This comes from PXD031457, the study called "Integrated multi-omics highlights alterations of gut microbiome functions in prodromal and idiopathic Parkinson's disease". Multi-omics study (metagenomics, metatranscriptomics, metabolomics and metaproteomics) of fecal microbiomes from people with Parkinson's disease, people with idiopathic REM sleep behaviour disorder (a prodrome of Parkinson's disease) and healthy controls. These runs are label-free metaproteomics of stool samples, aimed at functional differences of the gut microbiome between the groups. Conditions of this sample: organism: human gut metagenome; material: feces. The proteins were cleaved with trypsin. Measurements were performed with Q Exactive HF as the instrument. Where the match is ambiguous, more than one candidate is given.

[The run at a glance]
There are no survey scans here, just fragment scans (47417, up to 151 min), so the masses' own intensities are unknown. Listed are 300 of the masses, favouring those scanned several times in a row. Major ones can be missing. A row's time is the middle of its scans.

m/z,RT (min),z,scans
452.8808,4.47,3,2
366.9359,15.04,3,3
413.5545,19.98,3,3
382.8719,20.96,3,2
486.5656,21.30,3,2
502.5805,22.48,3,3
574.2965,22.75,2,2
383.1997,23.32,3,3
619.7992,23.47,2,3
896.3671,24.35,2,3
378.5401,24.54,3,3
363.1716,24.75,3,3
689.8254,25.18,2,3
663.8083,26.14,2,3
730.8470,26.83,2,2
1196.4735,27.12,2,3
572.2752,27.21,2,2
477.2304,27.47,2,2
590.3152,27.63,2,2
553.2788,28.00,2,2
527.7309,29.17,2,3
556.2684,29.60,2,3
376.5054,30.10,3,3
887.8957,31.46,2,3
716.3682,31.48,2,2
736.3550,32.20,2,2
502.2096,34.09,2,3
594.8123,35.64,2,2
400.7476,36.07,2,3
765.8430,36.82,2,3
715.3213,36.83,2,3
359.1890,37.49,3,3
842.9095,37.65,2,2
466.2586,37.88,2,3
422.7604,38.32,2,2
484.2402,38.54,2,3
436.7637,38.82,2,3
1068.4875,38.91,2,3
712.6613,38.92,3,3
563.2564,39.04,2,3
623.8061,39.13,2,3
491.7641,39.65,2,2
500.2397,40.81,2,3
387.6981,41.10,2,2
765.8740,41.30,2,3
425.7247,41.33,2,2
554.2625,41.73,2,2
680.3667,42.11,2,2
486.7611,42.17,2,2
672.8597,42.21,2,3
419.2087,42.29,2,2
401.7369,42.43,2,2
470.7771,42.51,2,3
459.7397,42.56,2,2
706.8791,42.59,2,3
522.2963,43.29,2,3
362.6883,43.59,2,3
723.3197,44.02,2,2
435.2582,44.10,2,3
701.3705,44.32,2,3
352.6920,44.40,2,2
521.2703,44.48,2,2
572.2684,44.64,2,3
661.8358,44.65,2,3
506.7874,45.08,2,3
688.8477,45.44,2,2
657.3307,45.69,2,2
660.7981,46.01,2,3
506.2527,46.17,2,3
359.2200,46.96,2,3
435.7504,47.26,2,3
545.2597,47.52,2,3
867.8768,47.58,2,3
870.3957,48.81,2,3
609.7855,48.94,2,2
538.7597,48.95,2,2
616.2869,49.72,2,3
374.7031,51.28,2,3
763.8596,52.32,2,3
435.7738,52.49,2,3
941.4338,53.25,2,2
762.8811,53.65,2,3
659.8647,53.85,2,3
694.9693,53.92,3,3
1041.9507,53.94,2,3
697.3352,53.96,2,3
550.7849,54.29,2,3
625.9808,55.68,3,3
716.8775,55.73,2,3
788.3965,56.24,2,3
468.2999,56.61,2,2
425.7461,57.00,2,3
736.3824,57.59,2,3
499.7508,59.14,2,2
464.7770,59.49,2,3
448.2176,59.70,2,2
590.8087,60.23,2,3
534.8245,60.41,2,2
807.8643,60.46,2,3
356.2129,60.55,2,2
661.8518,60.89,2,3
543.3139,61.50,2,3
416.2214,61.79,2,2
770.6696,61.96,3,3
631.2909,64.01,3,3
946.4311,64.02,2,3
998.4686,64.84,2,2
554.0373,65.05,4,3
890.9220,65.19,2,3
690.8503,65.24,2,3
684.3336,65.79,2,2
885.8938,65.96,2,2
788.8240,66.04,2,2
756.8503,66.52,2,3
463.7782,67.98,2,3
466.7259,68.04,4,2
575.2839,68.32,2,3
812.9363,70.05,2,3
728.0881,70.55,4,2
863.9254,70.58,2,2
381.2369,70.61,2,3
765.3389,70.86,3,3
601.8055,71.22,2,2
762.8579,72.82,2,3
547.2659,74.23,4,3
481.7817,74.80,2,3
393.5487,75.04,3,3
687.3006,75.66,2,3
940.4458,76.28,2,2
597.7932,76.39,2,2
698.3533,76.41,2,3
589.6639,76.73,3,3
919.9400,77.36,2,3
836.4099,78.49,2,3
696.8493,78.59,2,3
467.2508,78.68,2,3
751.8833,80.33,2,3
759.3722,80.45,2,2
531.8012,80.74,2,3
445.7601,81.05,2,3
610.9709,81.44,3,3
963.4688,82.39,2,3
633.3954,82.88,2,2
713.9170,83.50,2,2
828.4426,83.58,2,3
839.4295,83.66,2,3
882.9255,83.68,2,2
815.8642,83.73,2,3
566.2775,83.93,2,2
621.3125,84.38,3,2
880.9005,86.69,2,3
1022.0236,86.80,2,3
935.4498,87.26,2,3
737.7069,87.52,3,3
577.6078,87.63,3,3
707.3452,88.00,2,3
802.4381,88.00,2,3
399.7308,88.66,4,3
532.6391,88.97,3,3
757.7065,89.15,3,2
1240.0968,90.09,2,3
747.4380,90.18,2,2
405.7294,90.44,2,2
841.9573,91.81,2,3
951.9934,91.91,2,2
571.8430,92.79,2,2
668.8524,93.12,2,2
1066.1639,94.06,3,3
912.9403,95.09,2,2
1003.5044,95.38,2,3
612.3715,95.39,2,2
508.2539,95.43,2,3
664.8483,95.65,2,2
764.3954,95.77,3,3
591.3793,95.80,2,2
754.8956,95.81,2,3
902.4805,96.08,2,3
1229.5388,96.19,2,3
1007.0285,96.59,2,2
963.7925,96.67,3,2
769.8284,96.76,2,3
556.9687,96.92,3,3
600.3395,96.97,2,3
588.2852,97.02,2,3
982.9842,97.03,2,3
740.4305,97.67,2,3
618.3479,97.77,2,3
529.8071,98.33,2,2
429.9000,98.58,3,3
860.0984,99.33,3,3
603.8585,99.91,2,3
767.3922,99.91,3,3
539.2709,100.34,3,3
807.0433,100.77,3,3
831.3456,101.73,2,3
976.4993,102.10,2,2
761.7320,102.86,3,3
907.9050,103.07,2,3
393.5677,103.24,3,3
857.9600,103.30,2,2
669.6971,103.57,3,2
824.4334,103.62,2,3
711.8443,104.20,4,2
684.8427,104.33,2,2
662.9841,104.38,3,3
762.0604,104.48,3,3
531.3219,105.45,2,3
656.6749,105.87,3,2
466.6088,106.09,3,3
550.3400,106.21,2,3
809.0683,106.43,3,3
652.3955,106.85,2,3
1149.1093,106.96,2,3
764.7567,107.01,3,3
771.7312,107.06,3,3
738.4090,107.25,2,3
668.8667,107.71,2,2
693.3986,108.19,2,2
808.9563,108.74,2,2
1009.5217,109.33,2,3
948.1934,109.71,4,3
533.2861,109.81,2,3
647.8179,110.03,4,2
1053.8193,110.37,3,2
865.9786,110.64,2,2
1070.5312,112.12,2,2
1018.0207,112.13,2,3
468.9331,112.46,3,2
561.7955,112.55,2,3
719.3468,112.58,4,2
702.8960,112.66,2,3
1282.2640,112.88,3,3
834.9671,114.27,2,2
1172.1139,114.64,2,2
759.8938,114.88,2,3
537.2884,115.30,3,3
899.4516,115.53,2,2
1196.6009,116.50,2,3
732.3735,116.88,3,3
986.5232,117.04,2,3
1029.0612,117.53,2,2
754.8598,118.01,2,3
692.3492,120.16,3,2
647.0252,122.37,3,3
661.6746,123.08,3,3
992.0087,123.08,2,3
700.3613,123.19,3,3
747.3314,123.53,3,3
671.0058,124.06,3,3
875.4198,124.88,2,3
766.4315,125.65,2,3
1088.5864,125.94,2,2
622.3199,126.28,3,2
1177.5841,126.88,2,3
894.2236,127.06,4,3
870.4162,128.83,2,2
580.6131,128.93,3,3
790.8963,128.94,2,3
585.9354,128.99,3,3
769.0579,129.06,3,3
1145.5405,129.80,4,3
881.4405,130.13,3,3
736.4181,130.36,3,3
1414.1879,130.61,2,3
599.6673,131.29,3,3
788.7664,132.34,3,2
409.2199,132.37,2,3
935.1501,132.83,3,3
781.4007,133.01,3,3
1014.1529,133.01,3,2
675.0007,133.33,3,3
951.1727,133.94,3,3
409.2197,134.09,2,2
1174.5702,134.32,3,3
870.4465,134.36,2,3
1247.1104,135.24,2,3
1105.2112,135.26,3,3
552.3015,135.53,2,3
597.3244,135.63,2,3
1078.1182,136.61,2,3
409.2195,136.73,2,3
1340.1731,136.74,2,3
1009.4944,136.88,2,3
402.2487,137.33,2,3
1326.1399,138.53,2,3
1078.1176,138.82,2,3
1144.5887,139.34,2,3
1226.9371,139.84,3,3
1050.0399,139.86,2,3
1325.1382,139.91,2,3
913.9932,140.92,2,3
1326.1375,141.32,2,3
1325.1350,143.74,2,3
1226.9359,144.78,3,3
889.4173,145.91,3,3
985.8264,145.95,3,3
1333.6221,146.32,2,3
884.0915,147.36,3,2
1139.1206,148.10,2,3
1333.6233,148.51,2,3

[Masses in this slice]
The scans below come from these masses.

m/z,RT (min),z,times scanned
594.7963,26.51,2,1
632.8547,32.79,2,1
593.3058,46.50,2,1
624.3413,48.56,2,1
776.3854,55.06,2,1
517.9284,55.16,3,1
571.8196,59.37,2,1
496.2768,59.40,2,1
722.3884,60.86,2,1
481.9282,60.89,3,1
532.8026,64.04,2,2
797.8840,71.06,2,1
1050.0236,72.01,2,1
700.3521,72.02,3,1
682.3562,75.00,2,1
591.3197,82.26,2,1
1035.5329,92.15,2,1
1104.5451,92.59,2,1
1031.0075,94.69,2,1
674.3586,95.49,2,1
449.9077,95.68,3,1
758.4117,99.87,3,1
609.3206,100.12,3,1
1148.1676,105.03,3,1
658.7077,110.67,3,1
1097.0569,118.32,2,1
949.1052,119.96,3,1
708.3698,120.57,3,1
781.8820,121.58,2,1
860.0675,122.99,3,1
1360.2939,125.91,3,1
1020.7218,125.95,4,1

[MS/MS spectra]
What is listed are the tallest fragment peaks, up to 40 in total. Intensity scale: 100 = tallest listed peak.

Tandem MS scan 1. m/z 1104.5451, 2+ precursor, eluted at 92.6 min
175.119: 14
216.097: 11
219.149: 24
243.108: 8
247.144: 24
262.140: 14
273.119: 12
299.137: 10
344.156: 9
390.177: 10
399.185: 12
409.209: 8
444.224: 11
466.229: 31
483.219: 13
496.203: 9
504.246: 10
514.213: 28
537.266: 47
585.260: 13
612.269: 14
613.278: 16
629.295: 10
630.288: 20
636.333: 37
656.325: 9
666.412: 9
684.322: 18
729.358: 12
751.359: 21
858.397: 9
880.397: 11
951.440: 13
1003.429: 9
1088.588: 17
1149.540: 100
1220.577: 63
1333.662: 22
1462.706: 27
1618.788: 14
Possible sequences:
- VFAGNTGVEIAPTAEDVAGFDK (very strong, 99%)
What each peak is:
m/z 216.10: int(NT)
m/z 219.15: a2
m/z 243.11: int(AGN)
m/z 247.14: b2
m/z 262.14: y2
m/z 273.12: int(GNT)
m/z 344.16: int(AGNT)
m/z 390.18: int(FAGN)
m/z 399.19: int(PTAE)
m/z 409.21: y3
m/z 466.23: y4
m/z 514.21: int(PTAED)
m/z 537.27: y5
m/z 613.28: int(PTAEDV)
m/z 630.29: b7-NH3
m/z 636.33: y6
m/z 729.36: b8-NH3
m/z 751.36: y7
m/z 858.40: b9-NH3
m/z 880.40: y8
m/z 951.44: y9
m/z 1149.54: y11
m/z 1220.58: y12
m/z 1333.66: y13
m/z 1462.71: y14
m/z 1618.79: y16

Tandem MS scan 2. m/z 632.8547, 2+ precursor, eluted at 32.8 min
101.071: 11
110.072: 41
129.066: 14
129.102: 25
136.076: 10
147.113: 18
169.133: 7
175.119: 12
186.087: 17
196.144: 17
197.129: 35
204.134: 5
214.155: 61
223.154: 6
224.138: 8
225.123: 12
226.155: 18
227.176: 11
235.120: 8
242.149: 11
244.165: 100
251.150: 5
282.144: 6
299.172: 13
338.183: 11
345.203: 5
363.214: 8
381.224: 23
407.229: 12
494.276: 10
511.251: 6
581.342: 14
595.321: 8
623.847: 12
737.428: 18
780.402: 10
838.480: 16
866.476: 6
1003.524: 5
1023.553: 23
Possible sequences:
- QIGQTGVTVHPK (very strong, 99%)
What each peak is:
m/z 101.07: a1
m/z 110.07: H immonium
m/z 129.10: y1-H2O
m/z 147.11: y1
m/z 186.09: int(GQ)
m/z 214.16: a2
m/z 224.14: b2-H2O
m/z 225.12: b2-NH3
m/z 226.16: y2-H2O
m/z 235.12: int(HP)
m/z 242.15: b2
m/z 244.17: y2
m/z 282.14: b3-NH3
m/z 299.17: b3
m/z 338.18: int(TVH)
m/z 363.21: y3-H2O
m/z 381.22: y3
m/z 511.25: b5-NH3
m/z 581.34: y5
m/z 623.85: precursor-H2O(2+)
m/z 737.43: y7
m/z 838.48: y8
m/z 866.48: b9-H2O
m/z 1003.52: b10-H2O
m/z 1023.55: y10

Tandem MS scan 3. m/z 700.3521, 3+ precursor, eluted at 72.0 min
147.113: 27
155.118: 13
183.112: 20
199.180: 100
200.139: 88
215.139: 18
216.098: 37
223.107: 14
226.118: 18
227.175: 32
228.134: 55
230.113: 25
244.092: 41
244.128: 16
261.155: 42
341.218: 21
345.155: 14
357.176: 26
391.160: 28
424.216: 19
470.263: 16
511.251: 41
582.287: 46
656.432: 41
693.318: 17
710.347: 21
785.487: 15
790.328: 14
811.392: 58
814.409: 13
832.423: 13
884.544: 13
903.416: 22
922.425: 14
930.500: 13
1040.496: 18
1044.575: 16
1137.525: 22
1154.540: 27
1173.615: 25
Possible sequences:
- IINEFNTLNTQTQASYNK (very strong, 99%)
What each peak is:
m/z 147.11: y1
m/z 199.18: a2
m/z 200.14: int(IN-CO)
m/z 215.14: int(TL)
m/z 216.10: int(NT)
m/z 227.18: b2
m/z 228.13: int(IN)
m/z 230.11: int(TQ)
m/z 244.09: int(NE)
m/z 244.13: y2-NH3
m/z 261.16: y2
m/z 341.22: b3
m/z 357.18: int(INE)
m/z 391.16: int(NEF)
m/z 424.22: y3
m/z 470.26: b4
m/z 511.25: y4
m/z 582.29: y5
m/z 693.32: y6-NH3
m/z 710.35: y6
m/z 811.39: y7
m/z 814.41: b7-H2O
m/z 832.42: b7
m/z 922.43: y8-NH3
m/z 1040.50: y9
m/z 1137.53: y10-NH3
m/z 1154.54: y10

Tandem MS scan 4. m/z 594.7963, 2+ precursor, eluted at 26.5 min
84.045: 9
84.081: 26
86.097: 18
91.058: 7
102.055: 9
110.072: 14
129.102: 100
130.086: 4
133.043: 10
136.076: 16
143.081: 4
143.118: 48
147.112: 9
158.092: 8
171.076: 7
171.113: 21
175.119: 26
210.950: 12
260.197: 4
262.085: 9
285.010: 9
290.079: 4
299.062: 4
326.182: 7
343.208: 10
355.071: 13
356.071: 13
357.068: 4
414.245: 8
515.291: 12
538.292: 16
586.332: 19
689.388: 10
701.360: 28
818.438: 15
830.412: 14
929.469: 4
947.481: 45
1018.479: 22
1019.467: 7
Possible sequences:
- AVSTEDATAPAR (very strong, 99%)
What each peak is:
m/z 84.05: E-H2O immonium
m/z 102.06: E immonium
m/z 143.12: a2
m/z 158.09: y1-NH3
m/z 171.11: b2
m/z 175.12: y1
m/z 326.18: y3-NH3
m/z 343.21: y3
m/z 414.25: y4
m/z 515.29: y5
m/z 586.33: y6
m/z 701.36: y7
m/z 830.41: y8
m/z 1018.48: y10

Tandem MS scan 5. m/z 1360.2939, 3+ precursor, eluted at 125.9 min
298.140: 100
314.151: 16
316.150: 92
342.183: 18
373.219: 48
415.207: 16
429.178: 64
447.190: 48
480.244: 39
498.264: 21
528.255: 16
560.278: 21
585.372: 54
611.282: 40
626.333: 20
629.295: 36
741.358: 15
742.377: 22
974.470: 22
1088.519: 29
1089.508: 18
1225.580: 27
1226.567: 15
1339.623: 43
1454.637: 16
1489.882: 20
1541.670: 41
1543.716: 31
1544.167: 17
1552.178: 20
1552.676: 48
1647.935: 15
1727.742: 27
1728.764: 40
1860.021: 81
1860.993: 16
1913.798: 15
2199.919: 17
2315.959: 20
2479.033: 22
Possible sequences:
- DVTMISLVDPMLANVYDQGTWWSDNHNNC[Carbamidomethyl]DVITPR with an M+2 precursor (moderate, 80%)
- DVTMISLVDPMLANVYDQ[Deamidated]GTWWSDNHNNC[Carbamidomethyl]DVITPR with an M+1 precursor (very weak, 10%)
What each peak is, assuming the first:
m/z 298.14: b3-H2O
m/z 316.15: b3
m/z 342.18: y6-NH3(2+)
m/z 373.22: y3
m/z 429.18: b4-H2O
m/z 447.19: b4
m/z 560.28: b5
m/z 585.37: y5
m/z 626.33: int(PMLANV)
m/z 629.30: b6-H2O
m/z 742.38: b7-H2O
m/z 974.47: b9
m/z 1088.52: y9
m/z 1225.58: y10
m/z 1339.62: y11
m/z 1454.64: y12
m/z 1541.67: y13
m/z 1543.72: b27-NH3(2+)
m/z 1552.18: b27(2+)
m/z 1552.68: b27(2+) 13C
m/z 1727.74: y14
m/z 1913.80: y15
m/z 2199.92: y18

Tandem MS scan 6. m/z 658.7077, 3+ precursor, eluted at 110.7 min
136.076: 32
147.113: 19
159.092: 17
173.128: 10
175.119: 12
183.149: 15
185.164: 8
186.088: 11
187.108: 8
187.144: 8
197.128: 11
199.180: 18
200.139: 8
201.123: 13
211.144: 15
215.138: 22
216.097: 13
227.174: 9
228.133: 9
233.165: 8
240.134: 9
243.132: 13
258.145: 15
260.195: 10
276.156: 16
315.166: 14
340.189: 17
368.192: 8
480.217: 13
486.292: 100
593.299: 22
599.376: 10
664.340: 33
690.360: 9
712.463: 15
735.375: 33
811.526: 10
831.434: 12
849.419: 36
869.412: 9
Possible sequences:
- HNDLLAANVSQVLIPLEK (very strong, 99%)
What each peak is:
m/z 147.11: y1
m/z 183.15: int(IP-CO)
m/z 186.09: int(AN)
m/z 187.11: int(VS)
m/z 199.18: int(LL-CO)
m/z 200.14: int(QV-CO)
m/z 211.14: int(IP)
m/z 215.14: int(LE-CO)
m/z 216.10: int(SQ)
m/z 227.17: int(LL)
m/z 228.13: int(QV)
m/z 243.13: int(LE)
m/z 258.15: y2-H2O
m/z 276.16: y2
m/z 315.17: int(VSQ)
m/z 340.19: int(PLE)
m/z 368.19: b7(2+)
m/z 480.22: b4
m/z 486.29: y4
m/z 593.30: b5
m/z 599.38: y5
m/z 664.34: b6
m/z 712.46: y6
m/z 735.38: b7
m/z 811.53: y7
m/z 849.42: b8

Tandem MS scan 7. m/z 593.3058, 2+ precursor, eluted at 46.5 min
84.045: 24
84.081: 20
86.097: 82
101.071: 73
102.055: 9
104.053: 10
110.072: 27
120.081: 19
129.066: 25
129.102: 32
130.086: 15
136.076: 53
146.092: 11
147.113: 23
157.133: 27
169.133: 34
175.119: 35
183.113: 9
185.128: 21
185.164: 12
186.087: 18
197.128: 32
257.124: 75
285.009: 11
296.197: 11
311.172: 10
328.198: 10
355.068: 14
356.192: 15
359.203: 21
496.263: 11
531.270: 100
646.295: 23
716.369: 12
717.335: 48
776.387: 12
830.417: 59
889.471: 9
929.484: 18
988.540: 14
Possible sequences: not identified

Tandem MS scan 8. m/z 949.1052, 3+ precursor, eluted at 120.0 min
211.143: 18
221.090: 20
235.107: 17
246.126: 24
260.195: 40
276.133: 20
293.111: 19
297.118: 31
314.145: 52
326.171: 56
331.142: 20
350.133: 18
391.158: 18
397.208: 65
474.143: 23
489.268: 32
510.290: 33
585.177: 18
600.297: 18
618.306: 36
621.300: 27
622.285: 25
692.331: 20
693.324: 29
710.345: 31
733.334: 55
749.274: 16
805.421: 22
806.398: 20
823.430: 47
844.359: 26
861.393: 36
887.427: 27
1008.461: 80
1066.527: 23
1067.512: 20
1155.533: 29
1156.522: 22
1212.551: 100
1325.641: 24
Possible sequences:
- QGQPLDAIWGYEC[Carbamidomethyl]LGFFQDENDIK with an M+2 precursor (very strong, 99%)
What each peak is:
m/z 211.14: int(PL)
m/z 221.09: int(GY)
m/z 260.20: y2
m/z 276.13: int(FQ)
m/z 293.11: int(YE)
m/z 297.12: b3-NH3
m/z 314.15: b3
m/z 326.17: int(PLD)
m/z 331.14: int(C[Carbamidomethyl]LG)
m/z 350.13: int(GYE)
m/z 391.16: int(FQD)
m/z 397.21: int(PLDA)
m/z 474.14: int(DEND)
m/z 489.27: y4
m/z 510.29: int(PLDAI)
m/z 600.30: y5-H2O
m/z 618.31: y5
m/z 621.30: b6-H2O
m/z 622.29: b6-NH3
m/z 692.33: b7-H2O
m/z 693.32: b7-NH3
m/z 710.35: b7
m/z 733.33: y6
m/z 805.42: b8-H2O
m/z 806.40: b8-NH3
m/z 823.43: b8
m/z 844.36: y7-NH3
m/z 861.39: y7
m/z 1008.46: y8
m/z 1066.53: b10
m/z 1155.53: y9
m/z 1212.55: y10
m/z 1325.64: y11

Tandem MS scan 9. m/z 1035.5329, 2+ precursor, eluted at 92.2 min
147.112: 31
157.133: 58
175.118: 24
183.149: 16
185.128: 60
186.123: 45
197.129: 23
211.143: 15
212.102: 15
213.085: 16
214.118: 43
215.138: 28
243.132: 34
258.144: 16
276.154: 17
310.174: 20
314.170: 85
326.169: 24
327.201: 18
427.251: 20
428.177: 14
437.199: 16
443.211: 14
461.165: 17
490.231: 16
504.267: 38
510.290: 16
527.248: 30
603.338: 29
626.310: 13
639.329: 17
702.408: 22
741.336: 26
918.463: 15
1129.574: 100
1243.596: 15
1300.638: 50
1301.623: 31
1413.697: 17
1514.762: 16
Possible sequences:
- AIEIETLGNPNSEVVDIEK (very strong, 99%)
What each peak is:
m/z 147.11: y1
m/z 157.13: a2
m/z 185.13: b2
m/z 197.13: int(TL-H2O)
m/z 212.10: int(NP)
m/z 215.14: int(TL)
m/z 243.13: int(IE)
m/z 258.14: y2-H2O
m/z 276.15: y2
m/z 314.17: b3
m/z 427.25: b4
m/z 428.18: int(PNSE)
m/z 443.21: int(EVVD)
m/z 504.27: y4
m/z 527.25: int(PNSEV)
m/z 603.34: y5
m/z 626.31: int(PNSEVV)
m/z 639.33: b6-H2O
m/z 702.41: y6
m/z 918.46: y8
m/z 1129.57: y10
m/z 1243.60: y11
m/z 1300.64: y12
m/z 1413.70: y13
m/z 1514.76: y14

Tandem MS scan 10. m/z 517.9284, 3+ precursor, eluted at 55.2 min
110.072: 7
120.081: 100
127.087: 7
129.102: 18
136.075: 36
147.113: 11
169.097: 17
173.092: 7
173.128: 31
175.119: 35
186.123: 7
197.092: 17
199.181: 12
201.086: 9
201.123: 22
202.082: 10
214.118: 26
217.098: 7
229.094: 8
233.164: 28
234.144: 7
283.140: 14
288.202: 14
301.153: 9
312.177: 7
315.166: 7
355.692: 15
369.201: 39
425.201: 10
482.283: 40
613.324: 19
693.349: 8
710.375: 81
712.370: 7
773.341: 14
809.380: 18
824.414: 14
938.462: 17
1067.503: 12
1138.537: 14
Possible sequences:
- VNSLAENNPMLGHR (very strong, 99%)
What each peak is:
m/z 110.07: H immonium
m/z 173.09: int(AE-CO)
m/z 173.13: int(SL-CO)
m/z 175.12: y1
m/z 186.12: a2
m/z 197.09: b2-NH3
m/z 201.09: int(AE)
m/z 201.12: int(SL)
m/z 202.08: int(NS)
m/z 214.12: b2
m/z 229.09: int(NN)
m/z 283.14: b3-H2O
m/z 301.15: b3
m/z 312.18: y2
m/z 315.17: int(NSL)
m/z 355.69: y6(2+)
m/z 369.20: y3
m/z 482.28: y4
m/z 613.32: y5
m/z 693.35: y6-NH3
m/z 710.38: y6
m/z 824.41: y7
m/z 938.46: y8
m/z 1067.50: y9
m/z 1138.54: y10

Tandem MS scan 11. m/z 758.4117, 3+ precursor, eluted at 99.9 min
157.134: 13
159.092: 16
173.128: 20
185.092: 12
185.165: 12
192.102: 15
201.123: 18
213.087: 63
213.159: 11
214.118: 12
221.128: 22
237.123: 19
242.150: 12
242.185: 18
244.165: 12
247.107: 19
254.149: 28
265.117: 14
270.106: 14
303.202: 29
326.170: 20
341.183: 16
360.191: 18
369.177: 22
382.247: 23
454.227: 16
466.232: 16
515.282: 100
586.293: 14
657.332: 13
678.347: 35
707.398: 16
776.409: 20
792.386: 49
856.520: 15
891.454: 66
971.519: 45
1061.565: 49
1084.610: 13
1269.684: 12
Possible sequences:
- YTLKPGVPDIQGIVNYPDGVK (very strong, 99%)
What each peak is:
m/z 185.09: int(PD-CO)
m/z 185.17: int(IV-CO)
m/z 213.09: int(PD)
m/z 213.16: int(IV)
m/z 214.12: int(VN)
m/z 237.12: a2
m/z 242.15: int(IQ)
m/z 242.19: int(LK)
m/z 247.11: b2-H2O
m/z 254.15: int(PGV)
m/z 265.12: b2
m/z 270.11: int(PDG)
m/z 303.20: y3
m/z 326.17: int(PDI)
m/z 360.19: b3-H2O
m/z 369.18: int(GVPD)
m/z 382.25: int(KPGV)
m/z 454.23: int(PDIQ)
m/z 466.23: int(PGVPD)
m/z 515.28: y5
m/z 678.35: y6
m/z 792.39: y7
m/z 891.45: y8
m/z 971.52: b9
m/z 1061.57: y10
m/z 1084.61: b10
m/z 1269.68: b12

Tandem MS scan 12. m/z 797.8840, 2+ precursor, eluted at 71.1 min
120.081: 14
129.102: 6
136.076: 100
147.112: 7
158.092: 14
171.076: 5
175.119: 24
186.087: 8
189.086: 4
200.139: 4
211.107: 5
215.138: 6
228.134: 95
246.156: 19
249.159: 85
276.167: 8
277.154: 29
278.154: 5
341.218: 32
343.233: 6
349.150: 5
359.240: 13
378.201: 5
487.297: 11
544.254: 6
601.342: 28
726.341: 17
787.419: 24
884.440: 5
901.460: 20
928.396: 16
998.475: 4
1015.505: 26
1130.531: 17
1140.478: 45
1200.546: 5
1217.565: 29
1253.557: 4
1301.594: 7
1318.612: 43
Possible sequences:
- LNIIPDSDGTYETR with an M+1 precursor (strong, 90%)
What each peak is:
m/z 136.08: Y immonium
m/z 158.09: y1-NH3
m/z 175.12: y1
m/z 200.14: a2
m/z 211.11: b2-NH3
m/z 228.13: b2
m/z 276.17: y2
m/z 341.22: b3
m/z 726.34: y6
m/z 928.40: y8
m/z 1140.48: y10
m/z 1253.56: y11
m/z 1301.59: b12-NH3
m/z 1318.61: b12

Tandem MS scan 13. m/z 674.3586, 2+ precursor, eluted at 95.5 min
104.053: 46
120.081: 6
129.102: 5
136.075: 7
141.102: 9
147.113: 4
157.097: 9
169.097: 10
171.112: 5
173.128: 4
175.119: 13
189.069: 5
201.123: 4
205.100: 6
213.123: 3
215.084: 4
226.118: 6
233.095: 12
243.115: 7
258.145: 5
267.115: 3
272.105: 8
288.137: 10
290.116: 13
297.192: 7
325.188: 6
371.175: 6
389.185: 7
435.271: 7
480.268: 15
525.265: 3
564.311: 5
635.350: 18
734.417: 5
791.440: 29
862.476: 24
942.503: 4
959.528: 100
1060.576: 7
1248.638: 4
Possible sequences:
- VGMTPAGVAEFIR (very strong, 99%)
What each peak is:
m/z 104.05: M immonium
m/z 120.08: F immonium
m/z 129.10: a2
m/z 141.10: int(PA-CO)
m/z 157.10: b2
m/z 169.10: int(PA)
m/z 171.11: int(VA)
m/z 175.12: y1
m/z 189.07: int(GM)
m/z 205.10: int(MT-CO)
m/z 215.08: int(MT-H2O)
m/z 226.12: int(PAG)
m/z 233.10: int(MT)
m/z 272.11: int(GMT-H2O)
m/z 288.14: b3
m/z 290.12: int(GMT)
m/z 325.19: int(PAGV)
m/z 371.18: b4-H2O
m/z 389.19: b4
m/z 435.27: y3
m/z 480.27: y9(2+)
m/z 525.27: int(PAGVAE)
m/z 564.31: y4
m/z 635.35: y5
m/z 734.42: y6
m/z 791.44: y7
m/z 862.48: y8
m/z 942.50: y9-NH3
m/z 959.53: y9
m/z 1060.58: y10
m/z 1248.64: y12

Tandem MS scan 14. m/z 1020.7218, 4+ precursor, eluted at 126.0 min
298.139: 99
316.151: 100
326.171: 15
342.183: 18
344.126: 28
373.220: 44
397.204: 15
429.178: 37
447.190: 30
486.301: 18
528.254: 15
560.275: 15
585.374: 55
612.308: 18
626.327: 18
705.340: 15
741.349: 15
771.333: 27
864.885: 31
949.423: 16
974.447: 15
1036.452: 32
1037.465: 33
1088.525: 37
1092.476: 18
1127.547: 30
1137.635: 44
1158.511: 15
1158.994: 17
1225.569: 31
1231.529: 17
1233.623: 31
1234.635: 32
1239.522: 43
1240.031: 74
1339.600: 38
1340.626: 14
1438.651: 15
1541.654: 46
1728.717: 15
Possible sequences:
- DVTMISLVDPMLANVYDQGTWWSDNHNNC[Carbamidomethyl]DVITPR with an M+3 precursor (strong, 85%)
What each peak is:
m/z 298.14: b3-H2O
m/z 316.15: b3
m/z 342.18: int(PML)
m/z 344.13: int(DPM)
m/z 373.22: y3
m/z 429.18: b4-H2O
m/z 447.19: b4
m/z 486.30: y4
m/z 560.28: b5
m/z 585.37: y5
m/z 626.33: int(PMLANV)
m/z 771.33: y13(2+)
m/z 1036.45: y17(2+)
m/z 1088.53: y9
m/z 1225.57: y10
m/z 1239.52: y20(2+)
m/z 1240.03: y20(2+) 13C
m/z 1339.60: y11
m/z 1541.65: y13

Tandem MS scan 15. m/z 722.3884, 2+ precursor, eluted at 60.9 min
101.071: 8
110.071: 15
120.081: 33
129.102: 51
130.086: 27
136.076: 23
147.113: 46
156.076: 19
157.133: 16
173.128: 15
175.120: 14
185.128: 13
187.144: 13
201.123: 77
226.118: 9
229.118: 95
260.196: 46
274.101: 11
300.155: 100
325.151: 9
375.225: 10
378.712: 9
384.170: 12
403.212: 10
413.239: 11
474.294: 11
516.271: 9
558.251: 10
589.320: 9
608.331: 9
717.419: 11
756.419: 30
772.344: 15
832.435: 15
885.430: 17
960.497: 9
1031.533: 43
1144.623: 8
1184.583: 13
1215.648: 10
Possible sequences:
- DLAIAQDKDVDLK (very strong, 99%)
What each peak is:
m/z 101.07: Q immonium
m/z 129.10: y1-H2O
m/z 130.09: y1-NH3
m/z 147.11: y1
m/z 157.13: int(LA-CO)
m/z 185.13: int(LA)
m/z 201.12: a2
m/z 229.12: b2
m/z 260.20: y2
m/z 300.16: b3
m/z 375.23: y3
m/z 413.24: b4
m/z 474.29: y4
m/z 516.27: y9(2+)
m/z 589.32: y5
m/z 608.33: y11(2+)
m/z 717.42: y6
m/z 832.44: y7
m/z 960.50: y8
m/z 1031.53: y9
m/z 1144.62: y10
m/z 1184.58: b11
m/z 1215.65: y11

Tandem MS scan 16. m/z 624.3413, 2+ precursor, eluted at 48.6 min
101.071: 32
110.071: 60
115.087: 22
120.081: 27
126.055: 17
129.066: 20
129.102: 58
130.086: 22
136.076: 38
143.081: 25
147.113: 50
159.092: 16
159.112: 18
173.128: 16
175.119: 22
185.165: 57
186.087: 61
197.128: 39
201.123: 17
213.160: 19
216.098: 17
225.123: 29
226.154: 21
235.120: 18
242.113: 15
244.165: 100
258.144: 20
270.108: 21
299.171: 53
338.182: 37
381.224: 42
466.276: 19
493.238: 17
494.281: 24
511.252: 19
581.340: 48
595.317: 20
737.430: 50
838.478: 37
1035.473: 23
Relative to scan 2, the neutral mass is about 17.03 Da lighter. Shared peaks include scan 2's y1, y2, y3, y5, y7 and y8. Shifted by that mass: scan 2's b2 to 225.12.
Possible sequences:
- [Gln->pyro-Glu]-QIGQTGVTVHPK (very strong, 99%)
What each peak is:
m/z 101.07: Q immonium
m/z 110.07: H immonium
m/z 129.10: y1-H2O
m/z 130.09: y1-NH3
m/z 147.11: y1
m/z 173.13: int(VT-CO)
m/z 186.09: int(GQ)
m/z 197.13: a2
m/z 201.12: int(VT)
m/z 225.12: b2
m/z 226.15: y2-H2O
m/z 235.12: int(HP)
m/z 244.17: y2
m/z 258.14: int(TGV)
m/z 299.17: int(IGQ)
m/z 338.18: int(TVH)
m/z 381.22: y3
m/z 493.24: b5-H2O
m/z 511.25: b5
m/z 581.34: y5
m/z 737.43: y7
m/z 838.48: y8

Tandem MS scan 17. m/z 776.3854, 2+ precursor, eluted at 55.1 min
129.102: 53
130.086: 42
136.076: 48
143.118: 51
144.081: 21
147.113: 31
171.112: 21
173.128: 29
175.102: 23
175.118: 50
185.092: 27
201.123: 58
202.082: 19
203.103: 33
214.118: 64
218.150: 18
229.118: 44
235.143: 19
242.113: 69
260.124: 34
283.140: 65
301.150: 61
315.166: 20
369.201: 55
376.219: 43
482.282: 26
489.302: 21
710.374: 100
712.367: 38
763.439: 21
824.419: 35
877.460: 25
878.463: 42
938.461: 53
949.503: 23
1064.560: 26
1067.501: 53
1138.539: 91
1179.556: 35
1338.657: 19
Same neutral mass as scan 10, in a different charge state and at about the same time. The peaks in common include that scan's y1, y3, y4, y6, y7, y8, y9 and y10.
Possible sequences:
- VNSLAENNPMLGHR (very strong, 99%)
What each peak is:
m/z 143.12: int(LG-CO)
m/z 171.11: int(LG)
m/z 173.13: int(SL-CO)
m/z 175.12: y1
m/z 201.12: int(SL)
m/z 202.08: int(NS)
m/z 214.12: b2
m/z 283.14: b3-H2O
m/z 301.15: b3
m/z 315.17: int(NSL)
m/z 369.20: y3
m/z 482.28: y4
m/z 710.37: y6
m/z 824.42: y7
m/z 938.46: y8
m/z 1067.50: y9
m/z 1138.54: y10
m/z 1338.66: y12

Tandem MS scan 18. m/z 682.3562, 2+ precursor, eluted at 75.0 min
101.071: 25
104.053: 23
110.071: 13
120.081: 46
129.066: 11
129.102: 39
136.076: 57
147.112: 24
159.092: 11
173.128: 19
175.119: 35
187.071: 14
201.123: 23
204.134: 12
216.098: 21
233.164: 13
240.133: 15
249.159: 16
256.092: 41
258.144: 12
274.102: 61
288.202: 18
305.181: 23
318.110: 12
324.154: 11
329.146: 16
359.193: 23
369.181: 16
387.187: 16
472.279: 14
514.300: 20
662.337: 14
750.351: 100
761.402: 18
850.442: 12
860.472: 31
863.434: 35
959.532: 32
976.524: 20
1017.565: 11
Possible sequences:
- EGSLLLPNYNSR with an M+1 precursor (strong, 90%)
- TNMDFLKPEIR (very weak, 5%)
What each peak is, assuming the first:
m/z 136.08: Y immonium
m/z 173.13: int(SL-CO)
m/z 175.12: y1
m/z 187.07: b2
m/z 201.12: int(SL)
m/z 240.13: int(GSL-H2O)
m/z 256.09: b3-H2O
m/z 258.14: int(GSL)
m/z 274.10: b3
m/z 359.19: a4
m/z 387.19: b4
m/z 750.35: y6
m/z 863.43: y7
m/z 976.52: y8
Probable co-eluting peptide: ASDMVVVDLETGK, 2+, precursor 682.34. Ions: y1 147.11, y2 204.13, y3 305.18, y6 662.34, y7 761.40, y8 860.47

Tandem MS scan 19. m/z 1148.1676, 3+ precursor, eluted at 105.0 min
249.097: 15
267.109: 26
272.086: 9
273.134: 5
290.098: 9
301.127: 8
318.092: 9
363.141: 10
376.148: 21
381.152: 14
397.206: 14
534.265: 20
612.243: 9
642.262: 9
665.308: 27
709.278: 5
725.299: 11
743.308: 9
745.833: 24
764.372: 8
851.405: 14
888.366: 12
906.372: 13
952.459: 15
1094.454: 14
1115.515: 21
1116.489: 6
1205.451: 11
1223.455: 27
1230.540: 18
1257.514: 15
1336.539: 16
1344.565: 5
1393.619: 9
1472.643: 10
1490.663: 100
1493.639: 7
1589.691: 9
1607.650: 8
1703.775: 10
Possible sequences:
- EHNFNTYSDDISDSLNVPYDYTSVMHYSK with an M+1 precursor (very strong, 99%)
What each peak is:
m/z 249.10: b2-H2O
m/z 267.11: b2
m/z 272.09: int(SDS-H2O)
m/z 273.13: int(HY-CO)
m/z 290.10: int(SDS)
m/z 301.13: int(HY)
m/z 318.09: int(SDD)
m/z 363.14: b3-H2O
m/z 376.15: int(PYD)
m/z 381.15: b3
m/z 397.21: y3
m/z 534.27: y4
m/z 612.24: b10(2+)
m/z 642.26: b5
m/z 665.31: y5
m/z 725.30: b6-H2O
m/z 743.31: b6
m/z 745.83: y12(2+)
m/z 764.37: y6
m/z 851.41: y7
m/z 888.37: b7-H2O
m/z 906.37: b7
m/z 952.46: y8
m/z 1115.52: y9
m/z 1205.45: b10-H2O
m/z 1223.46: b10
m/z 1230.54: y10
m/z 1336.54: b11
m/z 1393.62: y11
m/z 1472.64: y12-H2O
m/z 1490.66: y12
m/z 1703.78: y14

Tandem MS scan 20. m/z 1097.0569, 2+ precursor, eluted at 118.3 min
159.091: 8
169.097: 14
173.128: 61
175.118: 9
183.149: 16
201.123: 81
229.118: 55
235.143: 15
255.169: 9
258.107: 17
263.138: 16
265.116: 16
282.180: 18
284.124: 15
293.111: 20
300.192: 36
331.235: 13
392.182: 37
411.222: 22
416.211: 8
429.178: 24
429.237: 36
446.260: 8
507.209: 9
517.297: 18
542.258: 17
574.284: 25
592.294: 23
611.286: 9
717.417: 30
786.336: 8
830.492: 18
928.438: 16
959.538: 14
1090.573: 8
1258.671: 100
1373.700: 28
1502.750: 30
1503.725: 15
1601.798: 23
Possible sequences:
- SIVEYVEDPAMEISLADALK (very strong, 99%)
What each peak is:
m/z 169.10: int(PA)
m/z 173.13: a2
m/z 201.12: b2
m/z 229.12: int(VE)
m/z 235.14: int(YV-CO)
m/z 258.11: int(ADA)
m/z 263.14: int(YV)
m/z 265.12: int(EY-CO)
m/z 282.18: b3-H2O
m/z 284.12: int(DPA)
m/z 293.11: int(EY)
m/z 300.19: b3
m/z 331.24: y3
m/z 392.18: int(VEY)
m/z 411.22: b4-H2O
m/z 429.18: int(PAME)
m/z 429.24: b4
m/z 446.26: y4
m/z 507.21: int(YVED)
m/z 517.30: y5
m/z 574.28: b5-H2O
m/z 592.29: b5
m/z 717.42: y7
m/z 830.49: y8
m/z 959.54: y9
m/z 1090.57: y10
m/z 1258.67: y12
m/z 1373.70: y13
m/z 1502.75: y14
m/z 1601.80: y15

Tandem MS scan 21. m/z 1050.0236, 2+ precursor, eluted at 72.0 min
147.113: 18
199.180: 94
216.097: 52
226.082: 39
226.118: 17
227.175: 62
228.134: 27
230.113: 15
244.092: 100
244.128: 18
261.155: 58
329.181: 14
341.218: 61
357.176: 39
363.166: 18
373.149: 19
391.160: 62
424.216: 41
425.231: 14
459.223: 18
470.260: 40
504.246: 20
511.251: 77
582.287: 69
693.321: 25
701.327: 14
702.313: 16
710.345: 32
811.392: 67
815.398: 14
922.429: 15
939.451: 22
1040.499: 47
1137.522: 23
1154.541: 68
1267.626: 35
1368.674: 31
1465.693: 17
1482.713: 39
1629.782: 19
The same neutral mass as scan 3, in a different charge state and at about the same time. Shared peaks include that scan's y2, y3, y4, y5, y6, y7, y9 and y10.
Possible sequences:
- IINEFNTLNTQTQASYNK (very strong, 99%)
What each peak is:
m/z 147.11: y1
m/z 199.18: a2
m/z 216.10: int(NT)
m/z 226.08: int(NE-H2O)
m/z 227.18: b2
m/z 228.13: int(IN)
m/z 230.11: int(TQ)
m/z 244.09: int(NE)
m/z 244.13: y2-NH3
m/z 261.16: y2
m/z 329.18: int(NTL)
m/z 341.22: b3
m/z 357.18: int(INE)
m/z 363.17: int(FNT)
m/z 373.15: int(NEF-H2O)
m/z 391.16: int(NEF)
m/z 424.22: y3
m/z 470.26: b4
m/z 504.25: int(INEF)
m/z 511.25: y4
m/z 582.29: y5
m/z 693.32: y6-NH3
m/z 710.35: y6
m/z 811.39: y7
m/z 815.40: y14(2+)
m/z 922.43: y8-NH3
m/z 939.45: y8
m/z 1040.50: y9
m/z 1137.52: y10-NH3
m/z 1154.54: y10
m/z 1267.63: y11
m/z 1368.67: y12
m/z 1465.69: y13-NH3
m/z 1482.71: y13
m/z 1629.78: y14

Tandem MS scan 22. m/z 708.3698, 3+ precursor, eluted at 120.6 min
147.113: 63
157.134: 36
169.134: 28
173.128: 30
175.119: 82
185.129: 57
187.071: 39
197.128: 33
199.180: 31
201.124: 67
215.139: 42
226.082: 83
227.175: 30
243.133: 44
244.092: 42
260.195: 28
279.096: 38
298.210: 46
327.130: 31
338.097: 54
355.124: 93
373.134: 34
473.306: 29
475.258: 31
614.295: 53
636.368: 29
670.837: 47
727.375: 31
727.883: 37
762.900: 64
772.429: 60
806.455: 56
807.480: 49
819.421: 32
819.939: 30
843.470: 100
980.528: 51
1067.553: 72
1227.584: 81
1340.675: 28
Possible sequences:
- ENELLALLC[Carbamidomethyl]SHANEILQR (very strong, 99%)
What each peak is:
m/z 157.13: int(LA-CO)
m/z 175.12: y1
m/z 185.13: int(LA)
m/z 199.18: int(LL-CO)
m/z 215.14: int(EL-CO)
m/z 226.08: b2-H2O
m/z 227.18: int(LL)
m/z 243.13: int(EL)
m/z 244.09: b2
m/z 298.21: int(LLA)
m/z 355.12: b3-H2O
m/z 373.13: b3
m/z 614.30: y10(2+)
m/z 670.84: y11(2+)
m/z 727.38: y12(2+)
m/z 762.90: y13(2+)
m/z 772.43: y6
m/z 843.47: y7
m/z 980.53: y8
m/z 1067.55: y9
m/z 1227.58: y10
m/z 1340.68: y11

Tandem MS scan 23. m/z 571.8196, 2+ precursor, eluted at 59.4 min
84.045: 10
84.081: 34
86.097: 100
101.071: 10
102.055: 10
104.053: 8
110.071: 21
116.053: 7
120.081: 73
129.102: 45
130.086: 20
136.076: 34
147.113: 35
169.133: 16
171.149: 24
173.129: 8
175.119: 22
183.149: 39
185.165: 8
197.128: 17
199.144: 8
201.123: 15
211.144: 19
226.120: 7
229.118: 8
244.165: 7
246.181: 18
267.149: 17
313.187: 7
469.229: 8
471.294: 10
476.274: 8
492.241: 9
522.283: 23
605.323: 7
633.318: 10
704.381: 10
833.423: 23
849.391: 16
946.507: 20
Possible sequences:
- VPLEEVSELK (very strong, 99%)
What each peak is:
m/z 84.05: E-H2O immonium
m/z 84.08: K-NH3 immonium
m/z 86.10: L/I immonium
m/z 102.06: E immonium
m/z 129.10: y1-H2O
m/z 130.09: y1-NH3
m/z 147.11: y1
m/z 169.13: a2
m/z 197.13: b2
m/z 469.23: int(PLEE)
m/z 476.27: y4
m/z 522.28: y9(2+)
m/z 704.38: y6
m/z 833.42: y7
m/z 946.51: y8

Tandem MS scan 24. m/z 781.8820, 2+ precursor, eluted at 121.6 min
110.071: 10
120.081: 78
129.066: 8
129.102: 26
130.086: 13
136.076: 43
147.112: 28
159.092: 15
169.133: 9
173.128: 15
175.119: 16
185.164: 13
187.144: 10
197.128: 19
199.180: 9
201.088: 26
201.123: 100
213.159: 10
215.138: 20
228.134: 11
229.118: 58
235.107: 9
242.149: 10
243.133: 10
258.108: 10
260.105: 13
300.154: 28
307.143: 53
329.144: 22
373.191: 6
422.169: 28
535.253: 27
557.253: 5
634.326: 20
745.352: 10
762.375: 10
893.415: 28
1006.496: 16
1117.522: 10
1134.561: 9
Possible sequences:
- DIAEQIMQVLDC[Carbamidomethyl]K (very strong, 99%)
What each peak is:
m/z 129.10: y1-H2O
m/z 130.09: y1-NH3
m/z 147.11: y1
m/z 185.16: int(VL-CO)
m/z 201.09: int(AE)
m/z 201.12: a2
m/z 213.16: int(VL)
m/z 228.13: int(QV)
m/z 229.12: b2
m/z 242.15: int(QI)
m/z 258.11: int(EQ)
m/z 260.11: int(MQ)
m/z 300.15: b3
m/z 307.14: y2
m/z 329.14: int(AEQ)
m/z 373.19: int(QIM)
m/z 422.17: y3
m/z 535.25: y4
m/z 557.25: b5
m/z 634.33: y5
m/z 745.35: y6-NH3
m/z 762.38: y6
m/z 893.42: y7
m/z 1006.50: y8
m/z 1117.52: y9-NH3
m/z 1134.56: y9

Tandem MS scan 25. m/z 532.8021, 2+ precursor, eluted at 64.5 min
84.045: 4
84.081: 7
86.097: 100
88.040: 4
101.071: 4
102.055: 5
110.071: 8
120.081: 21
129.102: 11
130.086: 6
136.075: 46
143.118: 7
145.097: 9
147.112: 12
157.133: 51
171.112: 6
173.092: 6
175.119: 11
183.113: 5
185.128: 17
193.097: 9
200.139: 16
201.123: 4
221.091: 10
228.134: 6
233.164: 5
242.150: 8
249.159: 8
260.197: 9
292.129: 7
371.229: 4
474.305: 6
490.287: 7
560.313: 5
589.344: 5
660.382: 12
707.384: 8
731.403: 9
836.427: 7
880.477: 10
Possible sequences:
- ALGYAVTELK (moderate, 65%)
- ALGYAVTEIK (very weak, 35%)
What each peak is, assuming the first:
m/z 84.05: E-H2O immonium
m/z 84.08: K-NH3 immonium
m/z 86.10: L/I immonium
m/z 102.06: E immonium
m/z 129.10: y1-H2O
m/z 130.09: y1-NH3
m/z 136.08: Y immonium
m/z 143.12: int(LG-CO)
m/z 147.11: y1
m/z 157.13: a2
m/z 171.11: int(LG)
m/z 183.11: int(VT-H2O)
m/z 185.13: b2
m/z 193.10: int(GY-CO)
m/z 201.12: int(VT)
m/z 221.09: int(GY)
m/z 242.15: b3
m/z 260.20: y2
m/z 292.13: int(GYA)
m/z 371.23: y3-H2O
m/z 490.29: y4
m/z 880.48: y8

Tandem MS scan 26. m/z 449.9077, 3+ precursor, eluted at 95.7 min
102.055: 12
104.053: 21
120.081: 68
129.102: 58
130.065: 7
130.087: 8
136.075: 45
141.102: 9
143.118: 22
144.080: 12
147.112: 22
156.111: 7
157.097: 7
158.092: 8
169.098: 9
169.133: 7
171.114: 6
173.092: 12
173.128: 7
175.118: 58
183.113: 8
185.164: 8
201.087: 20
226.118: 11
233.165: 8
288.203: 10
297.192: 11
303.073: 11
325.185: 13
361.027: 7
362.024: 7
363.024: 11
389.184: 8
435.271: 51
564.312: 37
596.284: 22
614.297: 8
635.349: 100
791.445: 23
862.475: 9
Same neutral mass as scan 13, at another charge and at about the same time. Shared peaks include scan 13's b2, b4, y1, y3, y4, y5, y7 and y8.
Possible sequences:
- VGMTPAGVAEFIR (very strong, 99%)
What each peak is:
m/z 102.06: E immonium
m/z 104.05: M immonium
m/z 120.08: F immonium
m/z 129.10: a2
m/z 141.10: int(PA-CO)
m/z 143.12: int(VA-CO)
m/z 157.10: b2
m/z 158.09: y1-NH3
m/z 169.10: int(PA)
m/z 171.11: int(VA)
m/z 173.09: int(AE-CO)
m/z 175.12: y1
m/z 201.09: int(AE)
m/z 226.12: int(PAG)
m/z 288.20: y2
m/z 325.19: int(PAGV)
m/z 389.18: b4
m/z 435.27: y3
m/z 564.31: y4
m/z 596.28: b7-H2O
m/z 614.30: b7
m/z 635.35: y5
m/z 791.45: y7
m/z 862.48: y8

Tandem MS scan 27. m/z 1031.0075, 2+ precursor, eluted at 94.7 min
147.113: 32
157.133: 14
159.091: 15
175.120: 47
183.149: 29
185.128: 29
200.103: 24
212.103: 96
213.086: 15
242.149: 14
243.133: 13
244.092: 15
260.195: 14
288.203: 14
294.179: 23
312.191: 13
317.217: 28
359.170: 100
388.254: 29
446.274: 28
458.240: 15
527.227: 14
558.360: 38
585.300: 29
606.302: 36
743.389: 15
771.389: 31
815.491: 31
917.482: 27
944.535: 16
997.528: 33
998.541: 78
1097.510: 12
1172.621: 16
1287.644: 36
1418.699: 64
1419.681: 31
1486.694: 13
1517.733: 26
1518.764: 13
Possible sequences:
- ANPNFVMDNNEGSLGLAGLK (very strong, 99%)
What each peak is:
m/z 147.11: y1
m/z 242.15: int(GLA)
m/z 260.20: y2
m/z 317.22: y3
m/z 359.17: int(PNF)
m/z 388.25: y4
m/z 458.24: int(PNFV)
m/z 527.23: b5-NH3
m/z 558.36: y6
m/z 815.49: y9
m/z 944.54: y10
m/z 1172.62: y12
m/z 1287.64: y13
m/z 1418.70: y14

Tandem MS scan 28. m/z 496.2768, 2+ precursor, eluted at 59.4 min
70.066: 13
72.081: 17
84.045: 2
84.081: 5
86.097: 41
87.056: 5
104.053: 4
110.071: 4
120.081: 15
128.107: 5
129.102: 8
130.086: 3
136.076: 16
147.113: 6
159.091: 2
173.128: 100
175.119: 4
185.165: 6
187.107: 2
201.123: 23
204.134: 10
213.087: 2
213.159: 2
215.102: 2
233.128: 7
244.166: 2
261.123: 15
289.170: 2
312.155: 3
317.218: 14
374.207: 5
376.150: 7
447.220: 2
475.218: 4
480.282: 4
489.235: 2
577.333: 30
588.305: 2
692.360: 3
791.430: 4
Possible sequences:
- SIVDPYIGK (very strong, 99%)
What each peak is:
m/z 70.07: P immonium
m/z 72.08: V immonium
m/z 84.08: K-NH3 immonium
m/z 86.10: L/I immonium
m/z 129.10: y1-H2O
m/z 130.09: y1-NH3
m/z 136.08: Y immonium
m/z 147.11: y1
m/z 173.13: a2
m/z 185.17: int(IV-CO)
m/z 187.11: y2-NH3
m/z 201.12: b2
m/z 204.13: y2
m/z 213.09: int(DP)
m/z 213.16: int(IV)
m/z 215.10: int(VD)
m/z 233.13: int(PY-CO)
m/z 261.12: int(PY)
m/z 289.17: y5(2+)
m/z 312.16: int(VDP)
m/z 317.22: y3
m/z 374.21: int(PYI)
m/z 376.15: int(DPY)
m/z 475.22: int(VDPY)
m/z 480.28: y4
m/z 489.24: int(DPYI)
m/z 577.33: y5
m/z 692.36: y6
m/z 791.43: y7

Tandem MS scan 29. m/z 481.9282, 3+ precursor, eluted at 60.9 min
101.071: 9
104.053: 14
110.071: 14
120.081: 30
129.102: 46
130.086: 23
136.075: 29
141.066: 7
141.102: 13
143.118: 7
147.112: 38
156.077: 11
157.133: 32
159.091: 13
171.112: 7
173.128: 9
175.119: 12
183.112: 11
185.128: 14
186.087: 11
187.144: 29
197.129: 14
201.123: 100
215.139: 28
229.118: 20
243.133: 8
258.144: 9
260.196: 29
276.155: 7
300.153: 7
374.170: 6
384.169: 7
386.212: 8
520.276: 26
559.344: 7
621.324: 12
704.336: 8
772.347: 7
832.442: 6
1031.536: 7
The same neutral mass as scan 15, at another charge and at about the same time. Shared peaks include that scan's b2, b3, y1, y2, y7 and y9.
Possible sequences:
- DLAIAQDKDVDLK (very strong, 99%)
What each peak is:
m/z 101.07: Q immonium
m/z 129.10: y1-H2O
m/z 130.09: y1-NH3
m/z 147.11: y1
m/z 201.12: a2
m/z 229.12: b2
m/z 260.20: y2
m/z 300.15: b3
m/z 832.44: y7
m/z 1031.54: y9

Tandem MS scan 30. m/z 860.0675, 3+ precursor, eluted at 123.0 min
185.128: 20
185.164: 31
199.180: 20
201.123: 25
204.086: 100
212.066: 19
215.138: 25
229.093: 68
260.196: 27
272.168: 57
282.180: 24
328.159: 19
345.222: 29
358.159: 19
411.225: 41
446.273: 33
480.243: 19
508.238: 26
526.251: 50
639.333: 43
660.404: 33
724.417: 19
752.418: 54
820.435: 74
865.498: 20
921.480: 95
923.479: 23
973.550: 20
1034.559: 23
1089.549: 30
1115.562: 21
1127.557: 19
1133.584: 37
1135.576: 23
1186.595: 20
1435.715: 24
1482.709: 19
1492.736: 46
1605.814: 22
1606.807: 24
Possible sequences:
- MC[Carbamidomethyl]SYGDFVALSDVC[Carbamidomethyl]DEATALLIK (weak, 60%)
What each peak is:
m/z 260.20: y2
m/z 973.55: y9
m/z 1115.56: y10-H2O
m/z 1133.58: y10

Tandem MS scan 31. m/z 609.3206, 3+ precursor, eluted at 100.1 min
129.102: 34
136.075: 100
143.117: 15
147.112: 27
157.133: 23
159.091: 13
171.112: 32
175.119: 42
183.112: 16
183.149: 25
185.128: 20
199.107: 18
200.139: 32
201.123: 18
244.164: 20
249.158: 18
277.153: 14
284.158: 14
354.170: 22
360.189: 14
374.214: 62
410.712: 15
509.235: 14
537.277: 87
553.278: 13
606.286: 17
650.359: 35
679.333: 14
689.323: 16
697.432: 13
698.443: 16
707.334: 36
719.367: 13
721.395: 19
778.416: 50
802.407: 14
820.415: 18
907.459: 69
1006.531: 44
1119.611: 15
Possible sequences:
- TPLEEHLVEGALYAAGR (very strong, 99%)
What each peak is:
m/z 136.08: Y immonium
m/z 157.13: int(AL-CO)
m/z 171.11: a2
m/z 175.12: y1
m/z 185.13: int(AL)
m/z 199.11: b2
m/z 249.16: int(LY-CO)
m/z 277.15: int(LY)
m/z 354.17: b6(2+)
m/z 374.21: y4
m/z 410.71: b7(2+)
m/z 509.24: int(LEEH)
m/z 537.28: y5
m/z 553.28: b10(2+)
m/z 606.29: int(PLEEH)
m/z 650.36: y6
m/z 689.32: b6-H2O
m/z 707.33: b6
m/z 719.37: int(PLEEHL)
m/z 721.40: y7
m/z 778.42: y8
m/z 802.41: b7-H2O
m/z 820.42: b7
m/z 907.46: y9
m/z 1006.53: y10
m/z 1119.61: y11

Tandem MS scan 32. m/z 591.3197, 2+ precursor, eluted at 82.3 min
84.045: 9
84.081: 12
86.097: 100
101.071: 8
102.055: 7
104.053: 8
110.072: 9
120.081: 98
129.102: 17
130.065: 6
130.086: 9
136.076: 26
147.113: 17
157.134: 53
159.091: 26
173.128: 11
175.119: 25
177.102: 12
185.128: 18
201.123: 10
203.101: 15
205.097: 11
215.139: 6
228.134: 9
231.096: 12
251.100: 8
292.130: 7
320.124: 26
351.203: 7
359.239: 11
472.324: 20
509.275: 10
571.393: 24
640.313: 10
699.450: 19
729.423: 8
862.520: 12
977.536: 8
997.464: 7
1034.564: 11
Possible sequences:
- FGDYQVLAIR (weak, 50%)
- FGDYQVIAIR (weak, 50%)
What each peak is, assuming the first:
m/z 84.05: Q-NH3 immonium
m/z 86.10: L/I immonium
m/z 101.07: Q immonium
m/z 120.08: F immonium
m/z 136.08: Y immonium
m/z 157.13: int(LA-CO)
m/z 175.12: y1
m/z 177.10: a2
m/z 185.13: int(LA)
m/z 205.10: b2
m/z 228.13: int(QV)
m/z 292.13: a3
m/z 320.12: b3
m/z 359.24: y3
m/z 472.32: y4
m/z 509.28: y9-NH3(2+)
m/z 571.39: y5
m/z 699.45: y6
m/z 862.52: y7
m/z 977.54: y8
m/z 1034.56: y9

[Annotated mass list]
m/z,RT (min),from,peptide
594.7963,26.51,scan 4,AVSTEDATAPAR
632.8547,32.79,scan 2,QIGQTGVTVHPK
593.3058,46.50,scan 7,unknown
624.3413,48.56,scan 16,[Gln->pyro-Glu]-QIGQTGVTVHPK
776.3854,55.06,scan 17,VNSLAENNPMLGHR
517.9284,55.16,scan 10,VNSLAENNPMLGHR
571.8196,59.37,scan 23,VPLEEVSELK
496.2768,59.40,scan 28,SIVDPYIGK
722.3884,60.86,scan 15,DLAIAQDKDVDLK
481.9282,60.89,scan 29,DLAIAQDKDVDLK
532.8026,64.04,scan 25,ALGYAVTELK (I or L uncertain)
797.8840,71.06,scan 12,LNIIPDSDGTYETR with an M+1 precursor
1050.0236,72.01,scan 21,IINEFNTLNTQTQASYNK
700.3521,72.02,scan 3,IINEFNTLNTQTQASYNK
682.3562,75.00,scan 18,EGSLLLPNYNSR with an M+1 precursor
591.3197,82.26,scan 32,FGDYQVLAIR (I or L uncertain)
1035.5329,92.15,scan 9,AIEIETLGNPNSEVVDIEK
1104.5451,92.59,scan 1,VFAGNTGVEIAPTAEDVAGFDK
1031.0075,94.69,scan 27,ANPNFVMDNNEGSLGLAGLK
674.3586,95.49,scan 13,VGMTPAGVAEFIR
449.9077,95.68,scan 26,VGMTPAGVAEFIR
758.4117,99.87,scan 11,YTLKPGVPDIQGIVNYPDGVK
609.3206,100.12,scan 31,TPLEEHLVEGALYAAGR
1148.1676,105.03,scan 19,EHNFNTYSDDISDSLNVPYDYTSVMHYSK with an M+1 precursor
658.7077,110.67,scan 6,HNDLLAANVSQVLIPLEK
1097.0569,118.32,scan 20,SIVEYVEDPAMEISLADALK
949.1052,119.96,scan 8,QGQPLDAIWGYEC[Carbamidomethyl]LGFFQDENDIK with an M+2 precursor
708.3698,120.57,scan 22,ENELLALLC[Carbamidomethyl]SHANEILQR
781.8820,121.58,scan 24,DIAEQIMQVLDC[Carbamidomethyl]K
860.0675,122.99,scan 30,MC[Carbamidomethyl]SYGDFVALSDVC[Carbamidomethyl]DEATALLIK (uncertain)
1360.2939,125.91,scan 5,DVTMISLVDPMLANVYDQGTWWSDNHNNC[Carbamidomethyl]DVITPR with an M+2 precursor (uncertain)
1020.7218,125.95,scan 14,DVTMISLVDPMLANVYDQGTWWSDNHNNC[Carbamidomethyl]DVITPR with an M+3 precursor